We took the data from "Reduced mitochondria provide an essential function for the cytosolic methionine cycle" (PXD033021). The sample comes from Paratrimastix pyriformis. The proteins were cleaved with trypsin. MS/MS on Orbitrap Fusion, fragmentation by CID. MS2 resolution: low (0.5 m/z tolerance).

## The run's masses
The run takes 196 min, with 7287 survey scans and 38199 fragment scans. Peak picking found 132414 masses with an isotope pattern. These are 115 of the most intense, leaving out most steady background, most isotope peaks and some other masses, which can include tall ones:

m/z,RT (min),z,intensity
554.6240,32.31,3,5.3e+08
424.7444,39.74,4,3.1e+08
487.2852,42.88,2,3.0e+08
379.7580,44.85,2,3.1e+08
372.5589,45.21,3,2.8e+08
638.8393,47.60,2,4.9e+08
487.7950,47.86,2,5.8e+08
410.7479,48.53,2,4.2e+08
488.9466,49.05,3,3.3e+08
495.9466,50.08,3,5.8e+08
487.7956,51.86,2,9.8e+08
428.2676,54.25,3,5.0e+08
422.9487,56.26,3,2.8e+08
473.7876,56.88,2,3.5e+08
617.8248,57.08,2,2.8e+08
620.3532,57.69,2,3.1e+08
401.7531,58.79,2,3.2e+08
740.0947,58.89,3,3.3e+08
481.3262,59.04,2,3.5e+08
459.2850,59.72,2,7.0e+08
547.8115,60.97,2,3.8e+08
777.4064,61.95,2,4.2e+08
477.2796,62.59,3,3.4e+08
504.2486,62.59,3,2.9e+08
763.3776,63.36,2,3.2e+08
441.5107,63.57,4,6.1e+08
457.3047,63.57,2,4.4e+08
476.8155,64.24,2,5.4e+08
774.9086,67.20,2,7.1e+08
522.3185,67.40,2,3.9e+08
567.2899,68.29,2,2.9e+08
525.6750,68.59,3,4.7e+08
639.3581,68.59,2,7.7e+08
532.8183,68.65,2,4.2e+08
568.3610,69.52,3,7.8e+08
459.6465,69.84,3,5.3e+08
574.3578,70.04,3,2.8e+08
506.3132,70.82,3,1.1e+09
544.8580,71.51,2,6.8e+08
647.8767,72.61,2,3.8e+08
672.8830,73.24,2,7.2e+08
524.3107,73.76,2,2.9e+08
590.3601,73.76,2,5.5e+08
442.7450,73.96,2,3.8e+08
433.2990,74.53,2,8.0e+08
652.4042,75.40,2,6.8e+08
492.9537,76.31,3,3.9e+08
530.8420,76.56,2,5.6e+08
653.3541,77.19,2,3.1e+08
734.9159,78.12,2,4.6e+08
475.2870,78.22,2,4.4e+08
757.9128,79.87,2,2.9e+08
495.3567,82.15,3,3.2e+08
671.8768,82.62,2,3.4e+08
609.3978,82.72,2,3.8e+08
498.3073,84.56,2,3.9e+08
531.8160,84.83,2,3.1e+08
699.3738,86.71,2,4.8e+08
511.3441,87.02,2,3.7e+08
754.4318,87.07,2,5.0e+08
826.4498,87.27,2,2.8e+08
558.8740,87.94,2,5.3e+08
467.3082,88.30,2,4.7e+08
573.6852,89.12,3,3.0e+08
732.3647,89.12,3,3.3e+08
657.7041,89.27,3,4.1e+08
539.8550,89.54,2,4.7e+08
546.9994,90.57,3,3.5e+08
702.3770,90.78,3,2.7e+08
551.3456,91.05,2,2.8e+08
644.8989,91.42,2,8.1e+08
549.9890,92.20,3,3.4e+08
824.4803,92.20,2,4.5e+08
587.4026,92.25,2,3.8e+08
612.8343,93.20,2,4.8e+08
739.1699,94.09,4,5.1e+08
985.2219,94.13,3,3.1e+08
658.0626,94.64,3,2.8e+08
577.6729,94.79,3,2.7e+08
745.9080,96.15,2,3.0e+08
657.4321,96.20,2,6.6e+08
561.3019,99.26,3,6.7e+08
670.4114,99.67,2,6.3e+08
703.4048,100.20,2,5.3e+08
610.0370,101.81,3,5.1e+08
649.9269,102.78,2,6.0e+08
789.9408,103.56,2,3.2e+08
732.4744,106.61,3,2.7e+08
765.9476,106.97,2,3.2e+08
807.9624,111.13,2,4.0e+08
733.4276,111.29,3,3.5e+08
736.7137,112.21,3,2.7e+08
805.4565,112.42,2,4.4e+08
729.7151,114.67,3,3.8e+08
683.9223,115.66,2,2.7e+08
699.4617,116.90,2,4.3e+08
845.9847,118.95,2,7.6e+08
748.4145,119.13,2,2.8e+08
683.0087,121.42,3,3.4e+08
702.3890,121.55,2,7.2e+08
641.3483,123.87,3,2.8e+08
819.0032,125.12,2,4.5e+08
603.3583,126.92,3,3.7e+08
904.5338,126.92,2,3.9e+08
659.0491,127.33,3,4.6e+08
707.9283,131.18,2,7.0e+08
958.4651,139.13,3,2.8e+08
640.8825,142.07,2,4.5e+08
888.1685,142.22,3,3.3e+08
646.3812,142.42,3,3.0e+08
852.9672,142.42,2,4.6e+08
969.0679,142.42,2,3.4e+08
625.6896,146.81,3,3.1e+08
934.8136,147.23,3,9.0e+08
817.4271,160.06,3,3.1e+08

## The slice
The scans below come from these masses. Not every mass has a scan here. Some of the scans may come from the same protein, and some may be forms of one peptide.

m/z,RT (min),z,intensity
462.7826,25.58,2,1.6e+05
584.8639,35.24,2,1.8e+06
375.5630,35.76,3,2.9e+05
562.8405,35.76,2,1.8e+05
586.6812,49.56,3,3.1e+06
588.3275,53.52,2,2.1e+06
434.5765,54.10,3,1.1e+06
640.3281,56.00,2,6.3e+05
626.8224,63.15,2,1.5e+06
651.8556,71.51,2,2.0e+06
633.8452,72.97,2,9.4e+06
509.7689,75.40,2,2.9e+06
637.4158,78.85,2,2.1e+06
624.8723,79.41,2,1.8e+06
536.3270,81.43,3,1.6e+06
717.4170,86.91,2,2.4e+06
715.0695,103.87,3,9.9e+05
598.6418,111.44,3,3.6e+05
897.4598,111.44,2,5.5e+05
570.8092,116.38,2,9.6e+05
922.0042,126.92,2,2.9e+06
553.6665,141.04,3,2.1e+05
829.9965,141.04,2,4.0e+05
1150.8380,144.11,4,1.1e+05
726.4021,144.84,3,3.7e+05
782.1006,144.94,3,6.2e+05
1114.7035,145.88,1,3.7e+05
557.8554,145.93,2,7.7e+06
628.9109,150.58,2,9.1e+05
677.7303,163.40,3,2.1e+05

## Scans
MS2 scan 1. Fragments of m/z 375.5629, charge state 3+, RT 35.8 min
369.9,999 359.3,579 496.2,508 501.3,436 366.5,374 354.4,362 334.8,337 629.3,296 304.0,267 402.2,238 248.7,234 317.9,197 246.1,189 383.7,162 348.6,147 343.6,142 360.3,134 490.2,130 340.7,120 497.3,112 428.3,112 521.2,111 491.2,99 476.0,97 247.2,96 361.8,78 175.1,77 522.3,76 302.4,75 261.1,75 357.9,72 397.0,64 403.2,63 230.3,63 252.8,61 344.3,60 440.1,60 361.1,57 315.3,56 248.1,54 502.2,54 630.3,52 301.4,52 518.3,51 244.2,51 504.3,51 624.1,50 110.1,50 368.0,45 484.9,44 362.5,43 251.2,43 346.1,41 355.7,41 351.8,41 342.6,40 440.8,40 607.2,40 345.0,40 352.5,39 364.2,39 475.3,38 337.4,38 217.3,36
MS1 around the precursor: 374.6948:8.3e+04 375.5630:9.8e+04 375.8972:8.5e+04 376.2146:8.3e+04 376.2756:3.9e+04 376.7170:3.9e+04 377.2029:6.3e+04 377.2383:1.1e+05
Sequence: (+229.16)-TAVQHLAR - high, 99%
Protein: Dynein heavy chain 1 (PAPYR_1981, A0ABQ8UXC6)
Ion assignments: 110.1 is Imm-H, 175.1 is y1, 246.1 is y2, 248.7 is y4++, 359.3 is y3, 360.3 is y3 isotope, 369.9 is precursor-H2O+++, 383.7 is b5++, 402.2 is b2, 403.2 is b2 isotope, 476.0 is b7++, 496.2 is y4, 497.3 is y4 isotope, 501.3 is b3, 502.2 is b3 isotope, 629.3 is b4, 630.3 is b4 isotope

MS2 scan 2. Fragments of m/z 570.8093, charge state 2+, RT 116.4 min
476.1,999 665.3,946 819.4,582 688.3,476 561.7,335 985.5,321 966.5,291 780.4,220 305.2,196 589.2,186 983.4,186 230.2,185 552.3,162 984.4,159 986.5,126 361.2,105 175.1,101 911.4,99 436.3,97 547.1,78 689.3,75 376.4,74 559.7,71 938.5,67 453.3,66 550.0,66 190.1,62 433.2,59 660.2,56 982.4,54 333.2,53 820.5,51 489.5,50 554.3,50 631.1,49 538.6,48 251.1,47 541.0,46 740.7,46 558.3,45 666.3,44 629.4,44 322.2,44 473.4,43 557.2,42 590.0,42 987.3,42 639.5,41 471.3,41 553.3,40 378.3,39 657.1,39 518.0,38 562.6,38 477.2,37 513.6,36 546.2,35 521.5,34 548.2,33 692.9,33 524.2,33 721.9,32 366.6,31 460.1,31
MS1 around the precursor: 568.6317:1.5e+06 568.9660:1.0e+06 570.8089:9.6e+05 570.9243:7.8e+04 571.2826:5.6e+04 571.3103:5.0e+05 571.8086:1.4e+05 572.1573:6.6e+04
Sequence: (+229.16)-MDLVMFR - high, 99%
Protein: Dynein heavy chain 1 (PAPYR_1981, A0ABQ8UXC6)
Ion assignments: 175.1 is y1, 305.2 is y2-NH3, 322.2 is y2, 361.2 is b1, 453.3 is y3, 476.1 is b2, 477.2 is b2 isotope, 552.3 is y4, 553.3 is y4 isotope, 561.7 is precursor-H2O++, 589.2 is b3, 590.0 is b3 isotope, 665.3 is y5, 666.3 is y5 isotope, 688.3 is b4, 689.3 is b4 isotope, 780.4 is y6, 819.4 is b5, 820.5 is b5 isotope, 938.5 is a6, 966.5 is b6

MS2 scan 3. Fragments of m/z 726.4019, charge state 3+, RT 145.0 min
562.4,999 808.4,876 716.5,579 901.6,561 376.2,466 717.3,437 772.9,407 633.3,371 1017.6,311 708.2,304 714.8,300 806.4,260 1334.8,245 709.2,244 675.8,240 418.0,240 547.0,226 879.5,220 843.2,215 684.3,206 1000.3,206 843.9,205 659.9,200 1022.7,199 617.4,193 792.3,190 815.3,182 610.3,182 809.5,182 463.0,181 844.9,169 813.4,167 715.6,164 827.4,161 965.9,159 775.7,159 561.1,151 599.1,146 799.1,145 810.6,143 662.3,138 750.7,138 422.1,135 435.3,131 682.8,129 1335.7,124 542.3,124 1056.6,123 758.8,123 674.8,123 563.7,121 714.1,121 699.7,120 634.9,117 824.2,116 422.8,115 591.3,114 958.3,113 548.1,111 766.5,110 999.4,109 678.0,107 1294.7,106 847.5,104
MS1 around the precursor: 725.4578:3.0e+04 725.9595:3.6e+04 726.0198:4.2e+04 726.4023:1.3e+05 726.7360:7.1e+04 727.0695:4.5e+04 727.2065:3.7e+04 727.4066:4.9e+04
Sequence: (+229.16)-DIIIEQDYDPLAWK(+229.16) - high, 99%
Protein: Uncharacterized protein (PAPYR_3120, A0ABQ8USJ9)
Ion assignments: 376.2 is y1, 562.4 is y2, 633.3 is y3, 682.8 is y9++, 684.3 is b4, 716.5 is b10++, 772.9 is b11++, 808.4 is b12++, 813.4 is b5, 901.6 is b13++, 1056.6 is b7, 1334.8 is b9, 1335.7 is b9 isotope

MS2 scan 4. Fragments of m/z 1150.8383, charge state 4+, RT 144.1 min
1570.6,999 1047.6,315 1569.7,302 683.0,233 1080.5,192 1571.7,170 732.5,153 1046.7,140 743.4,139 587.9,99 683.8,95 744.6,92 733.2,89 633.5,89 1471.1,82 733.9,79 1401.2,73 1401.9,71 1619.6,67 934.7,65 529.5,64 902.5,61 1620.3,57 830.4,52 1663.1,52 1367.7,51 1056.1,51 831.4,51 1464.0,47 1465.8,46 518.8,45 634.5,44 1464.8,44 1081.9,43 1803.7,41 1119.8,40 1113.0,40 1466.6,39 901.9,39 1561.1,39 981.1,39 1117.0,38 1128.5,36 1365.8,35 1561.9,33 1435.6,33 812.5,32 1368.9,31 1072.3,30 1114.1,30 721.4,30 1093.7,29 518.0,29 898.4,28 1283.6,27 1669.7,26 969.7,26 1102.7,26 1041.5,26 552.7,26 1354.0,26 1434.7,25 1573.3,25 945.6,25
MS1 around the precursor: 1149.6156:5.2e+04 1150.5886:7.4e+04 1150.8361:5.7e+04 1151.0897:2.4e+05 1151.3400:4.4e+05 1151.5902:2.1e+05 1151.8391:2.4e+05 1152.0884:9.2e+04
Sequence: (+229.16)-AIDTISFGC(+57.02)AVVPTPQDQIAQK(+229.16)PPDGC(+57.02)YIYGLYAEGAR - fairly high, 90%
Protein: Dynein heavy chain 1 (PAPYR_1981, A0ABQ8UXC6)
Ion assignments: 529.5 is b3, 633.5 is b10++, 683.0 is b11++, 732.5 is b12++, 743.4 is b5, 812.5 is b6-H2O, 830.4 is b6, 1046.7 is y26+++, 1080.5 is y17++, 1435.6 is y12, 1464.0 is b12, 1464.8 is b12 isotope, 1569.7 is y26++

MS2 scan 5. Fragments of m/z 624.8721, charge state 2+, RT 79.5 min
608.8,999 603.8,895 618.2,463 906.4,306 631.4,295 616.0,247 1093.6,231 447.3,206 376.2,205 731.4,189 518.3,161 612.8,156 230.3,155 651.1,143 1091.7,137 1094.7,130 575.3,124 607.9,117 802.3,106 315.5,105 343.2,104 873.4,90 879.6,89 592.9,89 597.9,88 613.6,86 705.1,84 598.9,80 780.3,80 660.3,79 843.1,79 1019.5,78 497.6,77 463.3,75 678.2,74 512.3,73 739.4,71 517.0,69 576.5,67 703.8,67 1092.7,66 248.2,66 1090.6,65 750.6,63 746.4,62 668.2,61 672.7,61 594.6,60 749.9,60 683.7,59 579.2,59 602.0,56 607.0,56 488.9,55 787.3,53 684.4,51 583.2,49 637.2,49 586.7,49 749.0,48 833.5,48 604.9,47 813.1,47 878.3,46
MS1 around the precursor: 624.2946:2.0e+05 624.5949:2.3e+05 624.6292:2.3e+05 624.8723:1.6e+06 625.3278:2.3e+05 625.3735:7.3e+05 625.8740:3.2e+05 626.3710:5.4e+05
Sequence: (+229.16)-IC(+57.02)DIAAK(+229.16) - fairly high, 95%
Protein: Dynein heavy chain 1 (PAPYR_1981, A0ABQ8UXC6)
Ion assignments: 343.2 is b1, 376.2 is y1, 447.3 is y2, 518.3 is y3, 616.0 is precursor-H2O++, 618.2 is b3, 631.4 is y4, 731.4 is b4, 746.4 is y5, 802.3 is b5, 873.4 is b6, 906.4 is y6

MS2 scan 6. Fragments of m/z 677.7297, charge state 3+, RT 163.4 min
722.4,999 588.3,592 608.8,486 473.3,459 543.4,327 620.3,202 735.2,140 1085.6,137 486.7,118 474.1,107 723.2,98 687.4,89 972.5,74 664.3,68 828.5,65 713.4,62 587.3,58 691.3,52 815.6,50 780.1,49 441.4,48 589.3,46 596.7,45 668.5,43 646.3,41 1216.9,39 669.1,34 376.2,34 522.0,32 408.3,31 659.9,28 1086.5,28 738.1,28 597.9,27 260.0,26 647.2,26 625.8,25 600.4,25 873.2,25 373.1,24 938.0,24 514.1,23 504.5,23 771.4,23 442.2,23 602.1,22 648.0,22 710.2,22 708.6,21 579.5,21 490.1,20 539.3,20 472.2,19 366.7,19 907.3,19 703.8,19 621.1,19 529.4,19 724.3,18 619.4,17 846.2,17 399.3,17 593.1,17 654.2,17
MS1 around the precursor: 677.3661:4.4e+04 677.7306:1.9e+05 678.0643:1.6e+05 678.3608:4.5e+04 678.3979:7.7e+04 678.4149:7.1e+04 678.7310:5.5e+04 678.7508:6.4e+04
Sequence: (+229.16)-VLSALC(+57.02)VLMQVDPK(+229.16) - high, 99%
Protein: Dynein heavy chain 1 (PAPYR_1981, A0ABQ8UXC6)
Ion assignments: 376.2 is y1, 408.3 is y5++, 473.3 is y2, 486.7 is b7++, 529.4 is b3, 543.4 is b8++, 588.3 is y3, 589.3 is y3 isotope, 600.4 is b4, 608.8 is b9++, 659.9 is y9++, 687.4 is y4, 722.4 is b11++, 815.6 is y5, 828.5 is b13++, 972.5 is b7, 1085.6 is b8, 1086.5 is b8 isotope

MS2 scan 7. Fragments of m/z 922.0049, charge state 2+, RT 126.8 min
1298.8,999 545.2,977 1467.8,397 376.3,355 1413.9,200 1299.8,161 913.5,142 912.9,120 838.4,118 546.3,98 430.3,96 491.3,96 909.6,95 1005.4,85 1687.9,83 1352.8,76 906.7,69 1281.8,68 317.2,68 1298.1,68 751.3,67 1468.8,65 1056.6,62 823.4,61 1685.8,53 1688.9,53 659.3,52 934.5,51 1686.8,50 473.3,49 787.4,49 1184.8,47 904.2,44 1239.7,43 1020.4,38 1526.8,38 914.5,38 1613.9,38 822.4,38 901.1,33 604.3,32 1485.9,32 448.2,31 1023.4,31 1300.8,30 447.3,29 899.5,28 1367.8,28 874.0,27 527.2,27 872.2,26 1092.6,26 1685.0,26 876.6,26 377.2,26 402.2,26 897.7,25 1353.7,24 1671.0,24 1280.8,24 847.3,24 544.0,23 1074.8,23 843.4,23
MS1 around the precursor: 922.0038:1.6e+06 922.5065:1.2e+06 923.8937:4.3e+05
Sequence: (+229.16)-SGTAIQFGMHHAK(+229.16) - low, 60%; or something else - low, 40%
Protein: TBC1 domain family member 31 (PAPYR_2351, A0ABQ8UQ72), if the peptide is right
Ion assignments: 317.2 is b1, 376.3 is y1, 377.2 is y1 isotope, 430.3 is y2-NH3, 787.4 is b6, 909.6 is y6, 912.9 is precursor-H2O++, 934.5 is b7, 1056.6 is y7, 1184.8 is y8, 1467.8 is b12, 1468.8 is b12 isotope, 1526.8 is y12

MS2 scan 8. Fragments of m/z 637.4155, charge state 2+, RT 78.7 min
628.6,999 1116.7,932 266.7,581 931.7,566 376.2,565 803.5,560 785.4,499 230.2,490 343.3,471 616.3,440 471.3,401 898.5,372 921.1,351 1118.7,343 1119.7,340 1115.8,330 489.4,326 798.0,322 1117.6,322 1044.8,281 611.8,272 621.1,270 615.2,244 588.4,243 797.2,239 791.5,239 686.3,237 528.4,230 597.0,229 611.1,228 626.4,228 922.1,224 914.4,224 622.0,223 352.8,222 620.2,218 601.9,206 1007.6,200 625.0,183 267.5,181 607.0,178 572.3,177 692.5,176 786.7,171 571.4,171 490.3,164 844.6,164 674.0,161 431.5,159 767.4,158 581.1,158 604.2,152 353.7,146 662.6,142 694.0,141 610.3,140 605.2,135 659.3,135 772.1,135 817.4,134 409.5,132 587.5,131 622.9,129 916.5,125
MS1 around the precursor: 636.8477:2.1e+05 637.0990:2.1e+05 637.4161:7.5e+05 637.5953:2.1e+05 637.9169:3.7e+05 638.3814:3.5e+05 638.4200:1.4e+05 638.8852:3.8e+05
Sequence: (+229.16)-LQGSAVLK(+229.16) - high, 99%
Protein: Dynein heavy chain 1 (PAPYR_1981, A0ABQ8UXC6)
Ion assignments: 343.3 is b1, 376.2 is y1, 471.3 is b2 or y2-H2O, 489.4 is y2, 528.4 is b3, 588.4 is y3, 615.2 is b4, 628.6 is precursor-H2O++, 659.3 is y4, 686.3 is b5, 767.4 is b6-H2O, 785.4 is b6, 803.5 is y6, 898.5 is b7, 931.7 is y7

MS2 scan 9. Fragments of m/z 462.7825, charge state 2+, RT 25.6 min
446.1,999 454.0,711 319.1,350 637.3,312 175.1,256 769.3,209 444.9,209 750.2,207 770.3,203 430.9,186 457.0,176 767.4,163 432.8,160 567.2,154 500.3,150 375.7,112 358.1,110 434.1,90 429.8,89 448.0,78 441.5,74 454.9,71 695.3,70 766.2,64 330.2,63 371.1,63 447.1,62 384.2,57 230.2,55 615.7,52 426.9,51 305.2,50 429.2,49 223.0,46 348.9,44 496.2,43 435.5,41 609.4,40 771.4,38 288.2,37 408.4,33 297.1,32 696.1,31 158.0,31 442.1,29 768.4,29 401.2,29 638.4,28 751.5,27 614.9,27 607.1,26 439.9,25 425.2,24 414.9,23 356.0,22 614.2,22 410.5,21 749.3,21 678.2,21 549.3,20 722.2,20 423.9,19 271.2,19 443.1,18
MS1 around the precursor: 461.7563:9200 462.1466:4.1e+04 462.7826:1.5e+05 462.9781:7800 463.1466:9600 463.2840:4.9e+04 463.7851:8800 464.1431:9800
Sequence: (+229.16)-GAAAHLR - fairly high, 85%; or something else - very low, 15%
Protein: TBC1 domain family member 31 (PAPYR_2351, A0ABQ8UQ72)
Ion assignments: 158.0 is y1-NH3, 175.1 is y1, 288.2 is y2, 319.1 is b5++, 330.2 is a2, 358.1 is b2, 375.7 is b6++, 401.2 is a3, 425.2 is y3, 429.2 is b3, 454.0 is precursor-H2O++, 496.2 is y4, 500.3 is b4, 567.2 is y5, 637.3 is b5, 750.2 is b6

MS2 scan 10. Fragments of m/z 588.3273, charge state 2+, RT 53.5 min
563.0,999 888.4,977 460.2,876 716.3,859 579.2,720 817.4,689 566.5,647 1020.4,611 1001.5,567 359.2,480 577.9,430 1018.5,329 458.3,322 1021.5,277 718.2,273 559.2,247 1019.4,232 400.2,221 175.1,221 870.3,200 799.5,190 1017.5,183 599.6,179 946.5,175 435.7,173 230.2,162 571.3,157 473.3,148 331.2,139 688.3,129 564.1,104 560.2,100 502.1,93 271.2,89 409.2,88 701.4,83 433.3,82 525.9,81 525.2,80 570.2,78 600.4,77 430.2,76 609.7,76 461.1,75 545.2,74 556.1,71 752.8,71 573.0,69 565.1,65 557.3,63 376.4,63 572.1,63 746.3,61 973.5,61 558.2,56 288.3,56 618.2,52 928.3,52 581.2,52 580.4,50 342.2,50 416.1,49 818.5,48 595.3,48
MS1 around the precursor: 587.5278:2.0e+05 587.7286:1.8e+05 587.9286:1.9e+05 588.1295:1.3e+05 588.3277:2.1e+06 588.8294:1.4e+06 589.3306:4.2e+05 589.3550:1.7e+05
Sequence: (+229.16)-EVEETAIR - high, 99%
Protein: Dynein heavy chain 1 (PAPYR_1981, A0ABQ8UXC6)
Ion assignments: 175.1 is y1, 271.2 is y2-NH3, 288.3 is y2, 331.2 is a1, 342.2 is y3-NH3, 359.2 is b1 or y3, 400.2 is y7-H2O++, 409.2 is y7++, 430.2 is a2, 458.3 is b2, 460.2 is y4, 461.1 is y4 isotope, 559.2 is a3, 571.3 is y5-H2O, 572.1 is y5-H2O isotope, 579.2 is precursor-H2O++, 701.4 is y6-NH3, 716.3 is b4, 718.2 is y6, 799.5 is y7-H2O or b5-H2O, 817.4 is y7, 818.5 is y7 isotope, 870.3 is b6-H2O, 888.4 is b6, 973.5 is a7, 1001.5 is b7

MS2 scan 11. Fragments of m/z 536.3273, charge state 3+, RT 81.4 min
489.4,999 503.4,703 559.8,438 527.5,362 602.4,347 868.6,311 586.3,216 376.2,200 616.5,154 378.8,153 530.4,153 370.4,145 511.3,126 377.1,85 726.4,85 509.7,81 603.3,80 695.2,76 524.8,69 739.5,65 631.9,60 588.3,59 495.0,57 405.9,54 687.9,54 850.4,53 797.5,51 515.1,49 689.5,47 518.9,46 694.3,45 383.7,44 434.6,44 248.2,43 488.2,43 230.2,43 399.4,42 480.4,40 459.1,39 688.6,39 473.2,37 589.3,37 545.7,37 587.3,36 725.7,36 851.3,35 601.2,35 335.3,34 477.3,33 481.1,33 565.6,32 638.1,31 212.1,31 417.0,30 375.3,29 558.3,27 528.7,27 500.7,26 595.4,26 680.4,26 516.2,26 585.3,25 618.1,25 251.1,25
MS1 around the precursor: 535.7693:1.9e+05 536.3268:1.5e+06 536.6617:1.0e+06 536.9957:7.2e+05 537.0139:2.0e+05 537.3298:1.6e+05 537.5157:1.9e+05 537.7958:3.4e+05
Sequence: (+229.16)-DAGLPNAHLLK(+229.16) - high, 99%
Protein: Dynein heavy chain 1 (PAPYR_1981, A0ABQ8UXC6)
Ion assignments: 370.4 is y4++, 376.2 is y1, 473.2 is b3, 489.4 is y2, 503.4 is b8++, 511.3 is y7++, 530.4 is precursor-H2O+++, 559.8 is b9++, 585.3 is y3-NH3, 586.3 is b4, 587.3 is b4 isotope, 602.4 is y3, 603.3 is y3 isotope, 616.5 is b10++, 631.9 is y10++, 739.5 is y4, 797.5 is b6, 868.6 is b7

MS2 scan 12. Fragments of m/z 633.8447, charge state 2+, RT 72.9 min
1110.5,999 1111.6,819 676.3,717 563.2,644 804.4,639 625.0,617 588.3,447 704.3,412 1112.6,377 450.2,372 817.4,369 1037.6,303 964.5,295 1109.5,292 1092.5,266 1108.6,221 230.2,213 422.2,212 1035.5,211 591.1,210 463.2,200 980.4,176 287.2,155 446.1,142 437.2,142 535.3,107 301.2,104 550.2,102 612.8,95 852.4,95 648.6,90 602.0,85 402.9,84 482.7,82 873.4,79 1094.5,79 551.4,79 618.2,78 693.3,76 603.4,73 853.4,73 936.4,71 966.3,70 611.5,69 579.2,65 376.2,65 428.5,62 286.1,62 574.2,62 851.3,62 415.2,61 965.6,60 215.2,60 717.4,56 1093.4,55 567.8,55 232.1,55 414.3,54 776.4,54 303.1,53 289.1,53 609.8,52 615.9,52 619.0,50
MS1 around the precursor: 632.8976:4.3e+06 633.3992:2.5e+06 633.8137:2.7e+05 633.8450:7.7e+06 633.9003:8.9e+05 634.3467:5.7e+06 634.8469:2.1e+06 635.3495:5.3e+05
Sequence: (+229.16)-GYLLQC(+57.02)AGR - high, 99%
Protein: Phosphotransferase (A0SNW7)
Ion assignments: 215.2 is y2-NH3, 232.1 is y2, 286.1 is y3-NH3, 287.2 is b1, 303.1 is y3, 422.2 is a2, 446.1 is y4-NH3, 450.2 is b2, 463.2 is y4, 535.3 is a3, 563.2 is b3, 574.2 is y5-NH3, 591.1 is y5, 625.0 is precursor-H2O++, 676.3 is b4, 704.3 is y6, 804.4 is b5, 817.4 is y7, 936.4 is a6, 964.5 is b6, 965.6 is b6 isotope, 980.4 is y8, 1035.5 is b7, 1092.5 is b8, 1093.4 is b8 isotope

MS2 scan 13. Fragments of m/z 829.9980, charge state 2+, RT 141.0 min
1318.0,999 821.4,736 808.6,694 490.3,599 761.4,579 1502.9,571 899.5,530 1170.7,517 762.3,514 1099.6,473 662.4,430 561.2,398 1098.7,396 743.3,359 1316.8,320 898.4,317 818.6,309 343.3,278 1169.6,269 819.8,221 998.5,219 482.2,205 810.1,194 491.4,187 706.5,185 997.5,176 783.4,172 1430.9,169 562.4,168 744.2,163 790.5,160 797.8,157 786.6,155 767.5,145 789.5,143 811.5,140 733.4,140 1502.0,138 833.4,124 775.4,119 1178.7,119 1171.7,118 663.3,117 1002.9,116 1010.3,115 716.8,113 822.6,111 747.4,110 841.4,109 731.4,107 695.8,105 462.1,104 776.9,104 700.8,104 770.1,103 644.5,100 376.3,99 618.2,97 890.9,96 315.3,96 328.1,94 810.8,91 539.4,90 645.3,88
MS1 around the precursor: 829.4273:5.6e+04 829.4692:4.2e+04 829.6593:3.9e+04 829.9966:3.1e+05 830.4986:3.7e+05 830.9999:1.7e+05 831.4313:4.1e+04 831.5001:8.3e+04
Sequence: (+229.16)-LFATVAPFTPLPR - high, 99%
Protein: TBC1 domain family member 31 (PAPYR_2351, A0ABQ8UQ72)
Ion assignments: 315.3 is a1, 343.3 is b1, 482.2 is y4, 490.3 is b2, 491.4 is b2 isotope, 561.2 is b3, 562.4 is b3 isotope, 644.5 is b4-H2O, 662.4 is b4, 663.3 is b4 isotope, 733.4 is a5, 743.3 is b5-H2O, 744.2 is b5-H2O isotope, 761.4 is b5, 898.4 is y8, 997.5 is y9, 1098.7 is y10, 1169.6 is y11, 1316.8 is y12

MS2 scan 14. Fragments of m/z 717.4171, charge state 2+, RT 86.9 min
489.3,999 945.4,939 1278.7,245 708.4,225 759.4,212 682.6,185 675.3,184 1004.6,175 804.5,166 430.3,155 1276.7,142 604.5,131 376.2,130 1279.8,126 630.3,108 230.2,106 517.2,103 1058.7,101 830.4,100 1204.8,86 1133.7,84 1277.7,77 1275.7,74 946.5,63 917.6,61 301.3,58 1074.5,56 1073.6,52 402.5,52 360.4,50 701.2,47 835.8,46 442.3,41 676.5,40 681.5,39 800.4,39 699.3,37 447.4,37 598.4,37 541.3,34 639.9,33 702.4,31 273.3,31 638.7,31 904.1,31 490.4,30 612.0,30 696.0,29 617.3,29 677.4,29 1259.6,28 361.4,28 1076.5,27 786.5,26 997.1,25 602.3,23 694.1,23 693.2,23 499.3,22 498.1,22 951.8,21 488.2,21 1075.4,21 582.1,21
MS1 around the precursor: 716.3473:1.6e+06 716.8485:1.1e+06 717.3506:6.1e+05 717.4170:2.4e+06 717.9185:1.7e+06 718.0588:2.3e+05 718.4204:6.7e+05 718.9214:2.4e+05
Sequence: (+229.16)-AESLEADLK(+229.16) - high, 99%
Protein: Dynein heavy chain 1 (PAPYR_1981, A0ABQ8UXC6)
Ion assignments: 273.3 is a1, 301.3 is b1, 376.2 is y1, 430.3 is b2, 489.3 is y2, 490.4 is y2 isotope, 499.3 is b3-H2O, 517.2 is b3, 604.5 is y3, 630.3 is b4, 675.3 is y4, 676.5 is y4 isotope, 708.4 is precursor-H2O++, 759.4 is b5, 786.5 is y5-H2O, 804.5 is y5, 830.4 is b6, 917.6 is y6, 945.4 is b7, 946.5 is b7 isotope, 1004.6 is y7, 1058.7 is b8, 1133.7 is y8

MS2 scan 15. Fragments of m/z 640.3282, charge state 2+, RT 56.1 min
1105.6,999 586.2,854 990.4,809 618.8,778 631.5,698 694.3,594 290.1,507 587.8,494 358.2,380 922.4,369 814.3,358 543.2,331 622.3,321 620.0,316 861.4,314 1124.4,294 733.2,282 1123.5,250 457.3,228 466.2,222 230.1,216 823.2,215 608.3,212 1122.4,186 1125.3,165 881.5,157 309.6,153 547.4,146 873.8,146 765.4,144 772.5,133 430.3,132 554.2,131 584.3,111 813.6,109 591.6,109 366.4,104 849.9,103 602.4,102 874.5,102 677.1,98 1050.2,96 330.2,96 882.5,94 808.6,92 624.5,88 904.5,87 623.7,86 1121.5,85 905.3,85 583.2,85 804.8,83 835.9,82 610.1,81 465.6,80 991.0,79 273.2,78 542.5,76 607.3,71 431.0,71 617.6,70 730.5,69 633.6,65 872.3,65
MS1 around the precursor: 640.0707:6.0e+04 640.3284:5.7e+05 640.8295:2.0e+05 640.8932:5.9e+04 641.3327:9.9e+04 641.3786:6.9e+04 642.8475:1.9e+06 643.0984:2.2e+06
Sequence: (+229.16)-QVEFQEDR - high, 99%
Protein: Dynein heavy chain 1 (PAPYR_1981, A0ABQ8UXC6)
Ion assignments: 273.2 is y2-NH3, 290.1 is y2, 330.2 is a1, 358.2 is b1, 457.3 is b2, 547.4 is y4, 586.2 is b3, 631.5 is precursor-H2O++, 694.3 is y5, 733.2 is b4, 823.2 is y6, 861.4 is b5, 922.4 is y7, 990.4 is b6, 1105.6 is b7

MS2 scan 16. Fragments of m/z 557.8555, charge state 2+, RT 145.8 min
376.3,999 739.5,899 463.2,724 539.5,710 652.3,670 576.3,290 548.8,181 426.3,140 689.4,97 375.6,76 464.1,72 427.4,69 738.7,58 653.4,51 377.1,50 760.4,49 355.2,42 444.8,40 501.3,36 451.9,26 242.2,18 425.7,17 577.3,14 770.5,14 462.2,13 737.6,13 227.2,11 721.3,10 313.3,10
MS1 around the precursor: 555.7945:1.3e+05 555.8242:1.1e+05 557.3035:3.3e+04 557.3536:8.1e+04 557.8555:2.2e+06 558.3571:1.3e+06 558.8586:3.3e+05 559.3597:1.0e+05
Sequence: (+42.01)-ALQALLSK(+229.16) - high, 99%
Protein: Phosphotransferase (A0SNW7)
Ion assignments: 355.2 is b3, 376.3 is y1, 377.1 is y1 isotope, 426.3 is b4, 444.8 is y6++, 463.2 is y2, 464.1 is y2 isotope, 501.3 is y7++, 539.5 is b5, 548.8 is precursor-H2O++, 576.3 is y3, 577.3 is y3 isotope, 652.3 is b6, 653.4 is b6 isotope, 689.4 is y4, 739.5 is b7, 760.4 is y5

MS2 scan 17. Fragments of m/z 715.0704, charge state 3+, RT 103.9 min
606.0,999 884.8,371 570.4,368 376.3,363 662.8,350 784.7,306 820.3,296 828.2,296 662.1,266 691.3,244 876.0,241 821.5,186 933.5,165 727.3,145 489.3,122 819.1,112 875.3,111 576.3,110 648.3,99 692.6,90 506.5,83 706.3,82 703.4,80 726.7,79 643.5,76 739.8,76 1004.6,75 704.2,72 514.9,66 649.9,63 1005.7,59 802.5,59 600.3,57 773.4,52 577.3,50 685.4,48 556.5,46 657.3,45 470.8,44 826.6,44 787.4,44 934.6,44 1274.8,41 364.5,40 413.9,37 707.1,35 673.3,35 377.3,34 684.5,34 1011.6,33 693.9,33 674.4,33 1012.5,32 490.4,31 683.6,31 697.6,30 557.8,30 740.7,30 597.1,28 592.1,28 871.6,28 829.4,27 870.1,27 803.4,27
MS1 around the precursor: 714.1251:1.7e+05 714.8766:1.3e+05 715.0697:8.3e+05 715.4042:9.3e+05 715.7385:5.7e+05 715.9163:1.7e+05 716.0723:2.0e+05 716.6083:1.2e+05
Sequence: not identified

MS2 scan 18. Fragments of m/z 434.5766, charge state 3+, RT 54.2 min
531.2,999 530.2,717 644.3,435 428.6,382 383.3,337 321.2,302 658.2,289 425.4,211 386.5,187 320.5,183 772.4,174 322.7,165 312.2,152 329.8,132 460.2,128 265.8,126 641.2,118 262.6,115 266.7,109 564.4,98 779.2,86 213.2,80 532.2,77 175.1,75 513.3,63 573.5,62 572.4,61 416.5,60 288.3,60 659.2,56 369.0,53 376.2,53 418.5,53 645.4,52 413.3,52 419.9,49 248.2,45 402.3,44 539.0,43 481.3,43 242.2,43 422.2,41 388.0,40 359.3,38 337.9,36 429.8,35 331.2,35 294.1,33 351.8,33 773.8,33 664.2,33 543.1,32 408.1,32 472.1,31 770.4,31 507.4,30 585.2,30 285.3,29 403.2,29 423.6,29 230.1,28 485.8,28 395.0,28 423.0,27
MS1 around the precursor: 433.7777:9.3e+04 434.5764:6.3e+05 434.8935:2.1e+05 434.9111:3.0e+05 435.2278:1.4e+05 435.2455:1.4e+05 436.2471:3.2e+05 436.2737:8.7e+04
Sequence: (+229.16)-ETAIQFAHR - high, 99%
Protein: GTP-eEF1A C-terminal domain-containing protein (PAPYR_13541, A0ABQ8UFR9)
Ion assignments: 175.1 is y1, 265.8 is y4++, 312.2 is y2, 322.7 is b4++, 329.8 is y5++, 331.2 is a1, 383.3 is y3, 386.5 is y6++ or b5++, 428.6 is precursor-H2O+++, 460.2 is b2 or b6++, 530.2 is y4, 531.2 is b3, 532.2 is b3 isotope, 564.4 is b8++, 641.2 is y5-NH3, 644.3 is b4, 645.4 is b4 isotope, 658.2 is y5, 659.2 is y5 isotope, 772.4 is b5

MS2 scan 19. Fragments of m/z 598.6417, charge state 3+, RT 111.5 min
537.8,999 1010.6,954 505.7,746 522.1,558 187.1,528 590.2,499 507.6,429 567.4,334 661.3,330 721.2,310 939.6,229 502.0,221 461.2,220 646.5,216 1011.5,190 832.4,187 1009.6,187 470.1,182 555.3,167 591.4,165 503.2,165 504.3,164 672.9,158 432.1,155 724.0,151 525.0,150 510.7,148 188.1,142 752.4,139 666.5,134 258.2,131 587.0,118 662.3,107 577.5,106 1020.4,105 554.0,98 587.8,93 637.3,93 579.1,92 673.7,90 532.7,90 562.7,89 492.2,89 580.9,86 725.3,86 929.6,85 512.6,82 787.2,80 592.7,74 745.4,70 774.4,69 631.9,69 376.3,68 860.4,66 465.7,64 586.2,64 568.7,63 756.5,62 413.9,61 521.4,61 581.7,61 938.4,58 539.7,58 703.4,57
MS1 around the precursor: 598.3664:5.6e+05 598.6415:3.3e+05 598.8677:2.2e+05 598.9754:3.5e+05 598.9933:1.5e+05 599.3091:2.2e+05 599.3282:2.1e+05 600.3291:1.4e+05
Sequence: (+229.16)-LTMGLDC(+57.02)LASAQER - fairly high, 90%
Protein: Dynein heavy chain 1 (PAPYR_1981, A0ABQ8UXC6)
Ion assignments: 432.1 is y3, 510.7 is b7++, 567.4 is b8++, 590.2 is y5, 592.7 is precursor-H2O+++, 637.3 is b10-H2O++, 646.5 is b10++, 661.3 is y6, 662.3 is y6 isotope, 672.9 is b11-H2O++, 745.4 is b5, 756.5 is y7-H2O, 774.4 is y7, 860.4 is b6, 1020.4 is b7

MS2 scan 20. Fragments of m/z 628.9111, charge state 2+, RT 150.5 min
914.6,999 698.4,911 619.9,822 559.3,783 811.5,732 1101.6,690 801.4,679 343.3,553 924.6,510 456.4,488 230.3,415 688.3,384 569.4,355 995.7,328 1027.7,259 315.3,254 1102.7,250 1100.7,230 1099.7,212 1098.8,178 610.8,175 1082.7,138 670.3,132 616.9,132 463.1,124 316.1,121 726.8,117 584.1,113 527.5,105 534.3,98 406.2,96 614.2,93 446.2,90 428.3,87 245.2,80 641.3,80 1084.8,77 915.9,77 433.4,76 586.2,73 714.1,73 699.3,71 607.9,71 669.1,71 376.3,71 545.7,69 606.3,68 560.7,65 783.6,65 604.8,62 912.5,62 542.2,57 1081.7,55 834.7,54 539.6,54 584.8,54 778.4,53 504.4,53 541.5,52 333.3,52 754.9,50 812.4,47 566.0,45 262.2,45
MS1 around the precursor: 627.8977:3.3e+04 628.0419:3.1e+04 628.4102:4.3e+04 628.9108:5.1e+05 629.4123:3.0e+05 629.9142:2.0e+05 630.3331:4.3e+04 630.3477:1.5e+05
Sequence: (+229.16)-LLLELLASR - high, 99%
Protein: Dynein heavy chain 1 (PAPYR_1981, A0ABQ8UXC6)
Ion assignments: 262.2 is y2, 315.3 is a1, 333.3 is y3, 343.3 is b1, 428.3 is a2, 446.2 is y4, 456.4 is b2, 559.3 is y5, 569.4 is b3, 619.9 is precursor-H2O++, 670.3 is y6-H2O, 688.3 is y6, 698.4 is b4, 699.3 is b4 isotope, 801.4 is y7, 811.5 is b5, 812.4 is b5 isotope, 914.6 is y8, 924.6 is b6, 995.7 is b7, 1082.7 is b8

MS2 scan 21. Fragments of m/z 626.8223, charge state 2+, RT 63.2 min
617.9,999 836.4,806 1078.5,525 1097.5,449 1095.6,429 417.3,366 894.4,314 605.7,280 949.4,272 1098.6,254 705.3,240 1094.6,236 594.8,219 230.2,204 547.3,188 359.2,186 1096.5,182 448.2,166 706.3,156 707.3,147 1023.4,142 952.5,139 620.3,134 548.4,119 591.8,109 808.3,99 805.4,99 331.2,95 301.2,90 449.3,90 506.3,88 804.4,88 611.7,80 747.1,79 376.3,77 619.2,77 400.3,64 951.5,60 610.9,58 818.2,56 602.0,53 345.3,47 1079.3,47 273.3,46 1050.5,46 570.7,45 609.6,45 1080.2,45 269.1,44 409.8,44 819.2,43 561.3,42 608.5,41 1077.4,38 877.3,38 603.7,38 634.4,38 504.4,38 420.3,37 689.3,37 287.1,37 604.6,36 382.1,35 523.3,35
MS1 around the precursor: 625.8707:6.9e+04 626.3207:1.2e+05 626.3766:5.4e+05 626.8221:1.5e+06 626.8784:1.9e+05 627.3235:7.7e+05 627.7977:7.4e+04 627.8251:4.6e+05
Sequence: (+229.16)-EFNSELER - fairly high, 95%
Protein: Dynein heavy chain 1 (PAPYR_1981, A0ABQ8UXC6)
Ion assignments: 287.1 is y2-NH3, 331.2 is a1, 359.2 is b1, 400.3 is y3-NH3, 417.3 is y3, 506.3 is b2, 617.9 is precursor-H2O++, 620.3 is b3, 689.3 is b4-H2O, 836.4 is b5, 877.3 is y7-NH3, 894.4 is y7, 949.4 is b6, 1050.5 is a7, 1078.5 is b7, 1079.3 is b7 isotope

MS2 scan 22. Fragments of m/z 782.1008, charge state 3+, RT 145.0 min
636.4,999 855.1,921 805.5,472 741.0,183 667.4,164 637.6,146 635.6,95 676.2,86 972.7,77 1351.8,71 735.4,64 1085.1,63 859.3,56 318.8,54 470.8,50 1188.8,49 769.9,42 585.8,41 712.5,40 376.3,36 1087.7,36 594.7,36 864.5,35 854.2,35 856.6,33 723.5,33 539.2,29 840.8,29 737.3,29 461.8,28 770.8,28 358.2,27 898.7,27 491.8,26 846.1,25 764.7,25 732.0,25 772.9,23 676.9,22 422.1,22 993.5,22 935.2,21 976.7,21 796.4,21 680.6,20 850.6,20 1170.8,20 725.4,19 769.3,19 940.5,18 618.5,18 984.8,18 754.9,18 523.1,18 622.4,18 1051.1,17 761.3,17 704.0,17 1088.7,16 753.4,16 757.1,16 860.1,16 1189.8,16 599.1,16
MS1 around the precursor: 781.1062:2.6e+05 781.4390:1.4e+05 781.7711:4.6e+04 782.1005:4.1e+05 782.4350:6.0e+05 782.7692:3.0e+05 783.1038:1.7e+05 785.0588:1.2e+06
Sequence: (+229.16)-QLQLFLDTYEEVPYK(+229.16) - high, 99%
Protein: Dynein heavy chain 1 (PAPYR_1981, A0ABQ8UXC6)
Ion assignments: 318.8 is y3++, 358.2 is b1, 376.3 is y1, 636.4 is y3, 637.6 is y3 isotope, 667.4 is b9-H2O++, 676.2 is b9++, 712.5 is b4, 732.0 is b10-H2O++, 735.4 is y4, 741.0 is b10++, 805.5 is b11++, 855.1 is b12++, 972.7 is b6, 993.5 is y6, 1087.7 is b7, 1088.7 is b7 isotope, 1188.8 is b8, 1189.8 is b8 isotope, 1351.8 is b9

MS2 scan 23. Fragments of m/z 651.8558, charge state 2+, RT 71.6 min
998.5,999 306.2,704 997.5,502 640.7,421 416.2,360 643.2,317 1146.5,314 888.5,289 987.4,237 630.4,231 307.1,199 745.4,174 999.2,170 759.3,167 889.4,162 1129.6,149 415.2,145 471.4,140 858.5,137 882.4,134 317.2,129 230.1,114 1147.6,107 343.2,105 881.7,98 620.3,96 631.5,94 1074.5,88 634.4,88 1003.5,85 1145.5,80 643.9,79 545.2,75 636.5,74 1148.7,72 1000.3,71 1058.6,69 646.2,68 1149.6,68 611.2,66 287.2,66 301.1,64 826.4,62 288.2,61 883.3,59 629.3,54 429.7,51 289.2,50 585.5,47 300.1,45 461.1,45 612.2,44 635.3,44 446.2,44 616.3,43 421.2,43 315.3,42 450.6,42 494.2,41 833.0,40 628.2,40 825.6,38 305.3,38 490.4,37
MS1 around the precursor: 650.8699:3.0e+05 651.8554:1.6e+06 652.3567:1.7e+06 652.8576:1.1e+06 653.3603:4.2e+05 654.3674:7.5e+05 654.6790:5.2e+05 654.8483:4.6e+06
Sequence: (+229.16)-GQPVTLGDMR - medium, 75%; or something else - very low, 25%
Protein: Uncharacterized protein (PAPYR_7032, A0ABQ8UFB5), if the peptide is right
Ion assignments: 287.2 is b1, 306.2 is y2, 415.2 is b2, 421.2 is y3, 494.2 is b3-H2O, 611.2 is b4, 643.2 is precursor-H2O++, 888.5 is y8, 889.4 is y8 isotope, 997.5 is b8

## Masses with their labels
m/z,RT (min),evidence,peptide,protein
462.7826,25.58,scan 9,(+229.16)-GAAAHLR,TBC1 domain family member 31 (A0ABQ8UQ72)
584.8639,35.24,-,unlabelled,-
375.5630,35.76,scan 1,(+229.16)-TAVQHLAR,Dynein heavy chain 1 (A0ABQ8UXC6)
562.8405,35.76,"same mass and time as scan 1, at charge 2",(+229.16)-TAVQHLAR,Dynein heavy chain 1 (A0ABQ8UXC6)
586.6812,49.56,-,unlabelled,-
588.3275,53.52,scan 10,(+229.16)-EVEETAIR,Dynein heavy chain 1 (A0ABQ8UXC6)
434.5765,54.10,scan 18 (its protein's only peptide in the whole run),(+229.16)-ETAIQFAHR,GTP-eEF1A C-terminal domain-containing protein (A0ABQ8UFR9) (rests on one peptide)
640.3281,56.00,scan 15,(+229.16)-QVEFQEDR,Dynein heavy chain 1 (A0ABQ8UXC6)
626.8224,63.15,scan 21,(+229.16)-EFNSELER,Dynein heavy chain 1 (A0ABQ8UXC6)
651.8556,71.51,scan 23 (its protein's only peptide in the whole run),(+229.16)-GQPVTLGDMR (uncertain),"Uncharacterized protein (A0ABQ8UFB5), if the peptide is right (rests on one peptide)"
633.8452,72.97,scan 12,(+229.16)-GYLLQC(+57.02)AGR,Phosphotransferase (A0SNW7)
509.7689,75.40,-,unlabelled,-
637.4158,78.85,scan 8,(+229.16)-LQGSAVLK(+229.16),Dynein heavy chain 1 (A0ABQ8UXC6)
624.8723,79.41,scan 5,(+229.16)-IC(+57.02)DIAAK(+229.16),Dynein heavy chain 1 (A0ABQ8UXC6)
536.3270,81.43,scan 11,(+229.16)-DAGLPNAHLLK(+229.16),Dynein heavy chain 1 (A0ABQ8UXC6)
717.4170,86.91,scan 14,(+229.16)-AESLEADLK(+229.16),Dynein heavy chain 1 (A0ABQ8UXC6)
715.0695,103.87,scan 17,unlabelled,-
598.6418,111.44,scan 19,(+229.16)-LTMGLDC(+57.02)LASAQER,Dynein heavy chain 1 (A0ABQ8UXC6)
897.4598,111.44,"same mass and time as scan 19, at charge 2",(+229.16)-LTMGLDC(+57.02)LASAQER,Dynein heavy chain 1 (A0ABQ8UXC6)
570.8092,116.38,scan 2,(+229.16)-MDLVMFR,Dynein heavy chain 1 (A0ABQ8UXC6)
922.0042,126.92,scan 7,(+229.16)-SGTAIQFGMHHAK(+229.16) (uncertain),"TBC1 domain family member 31 (A0ABQ8UQ72), if the peptide is right"
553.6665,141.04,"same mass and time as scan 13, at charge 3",(+229.16)-LFATVAPFTPLPR,TBC1 domain family member 31 (A0ABQ8UQ72)
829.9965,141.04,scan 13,(+229.16)-LFATVAPFTPLPR,TBC1 domain family member 31 (A0ABQ8UQ72)
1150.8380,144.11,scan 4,(+229.16)-AIDTISFGC(+57.02)AVVPTPQDQIAQK(+229.16)PPDGC(+57.02)YIYGLYAEGAR,Dynein heavy chain 1 (A0ABQ8UXC6)
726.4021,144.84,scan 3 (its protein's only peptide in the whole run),(+229.16)-DIIIEQDYDPLAWK(+229.16),Uncharacterized protein (A0ABQ8USJ9) (rests on one peptide)
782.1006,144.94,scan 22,(+229.16)-QLQLFLDTYEEVPYK(+229.16),Dynein heavy chain 1 (A0ABQ8UXC6)
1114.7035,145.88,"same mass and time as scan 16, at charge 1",(+42.01)-ALQALLSK(+229.16),Phosphotransferase (A0SNW7)
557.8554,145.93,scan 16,(+42.01)-ALQALLSK(+229.16),Phosphotransferase (A0SNW7)
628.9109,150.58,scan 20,(+229.16)-LLLELLASR,Dynein heavy chain 1 (A0ABQ8UXC6)
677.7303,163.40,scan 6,(+229.16)-VLSALC(+57.02)VLMQVDPK(+229.16),Dynein heavy chain 1 (A0ABQ8UXC6)

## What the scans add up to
- Scans 1, 2, 4, 5, 6, 8, 10, 11, 14, 15, 19, 20, 21 and 22: 14 peptides of Dynein heavy chain 1 (PAPYR_1981, A0ABQ8UXC6). These scans cover residues 25-32, 217-224, 741-751, 861-869, 1183-1189, 1459-1466, 2693-2707, 2987-3009, 3021-3028, 3106-3119, 4042-4056 and 4320-4357 of its 4447 residues.
- Scans 9 and 13: 2 peptides of TBC1 domain family member 31 (PAPYR_2351, A0ABQ8UQ72). These scans cover residues 2469-2481 and 2674-2680 of its 5430 residues. Scan 7 may belong here too.
- Scans 12 and 16: 2 peptides of Phosphotransferase (A0SNW7). These scans cover residues 2-9 and 334-342 of its 456 residues.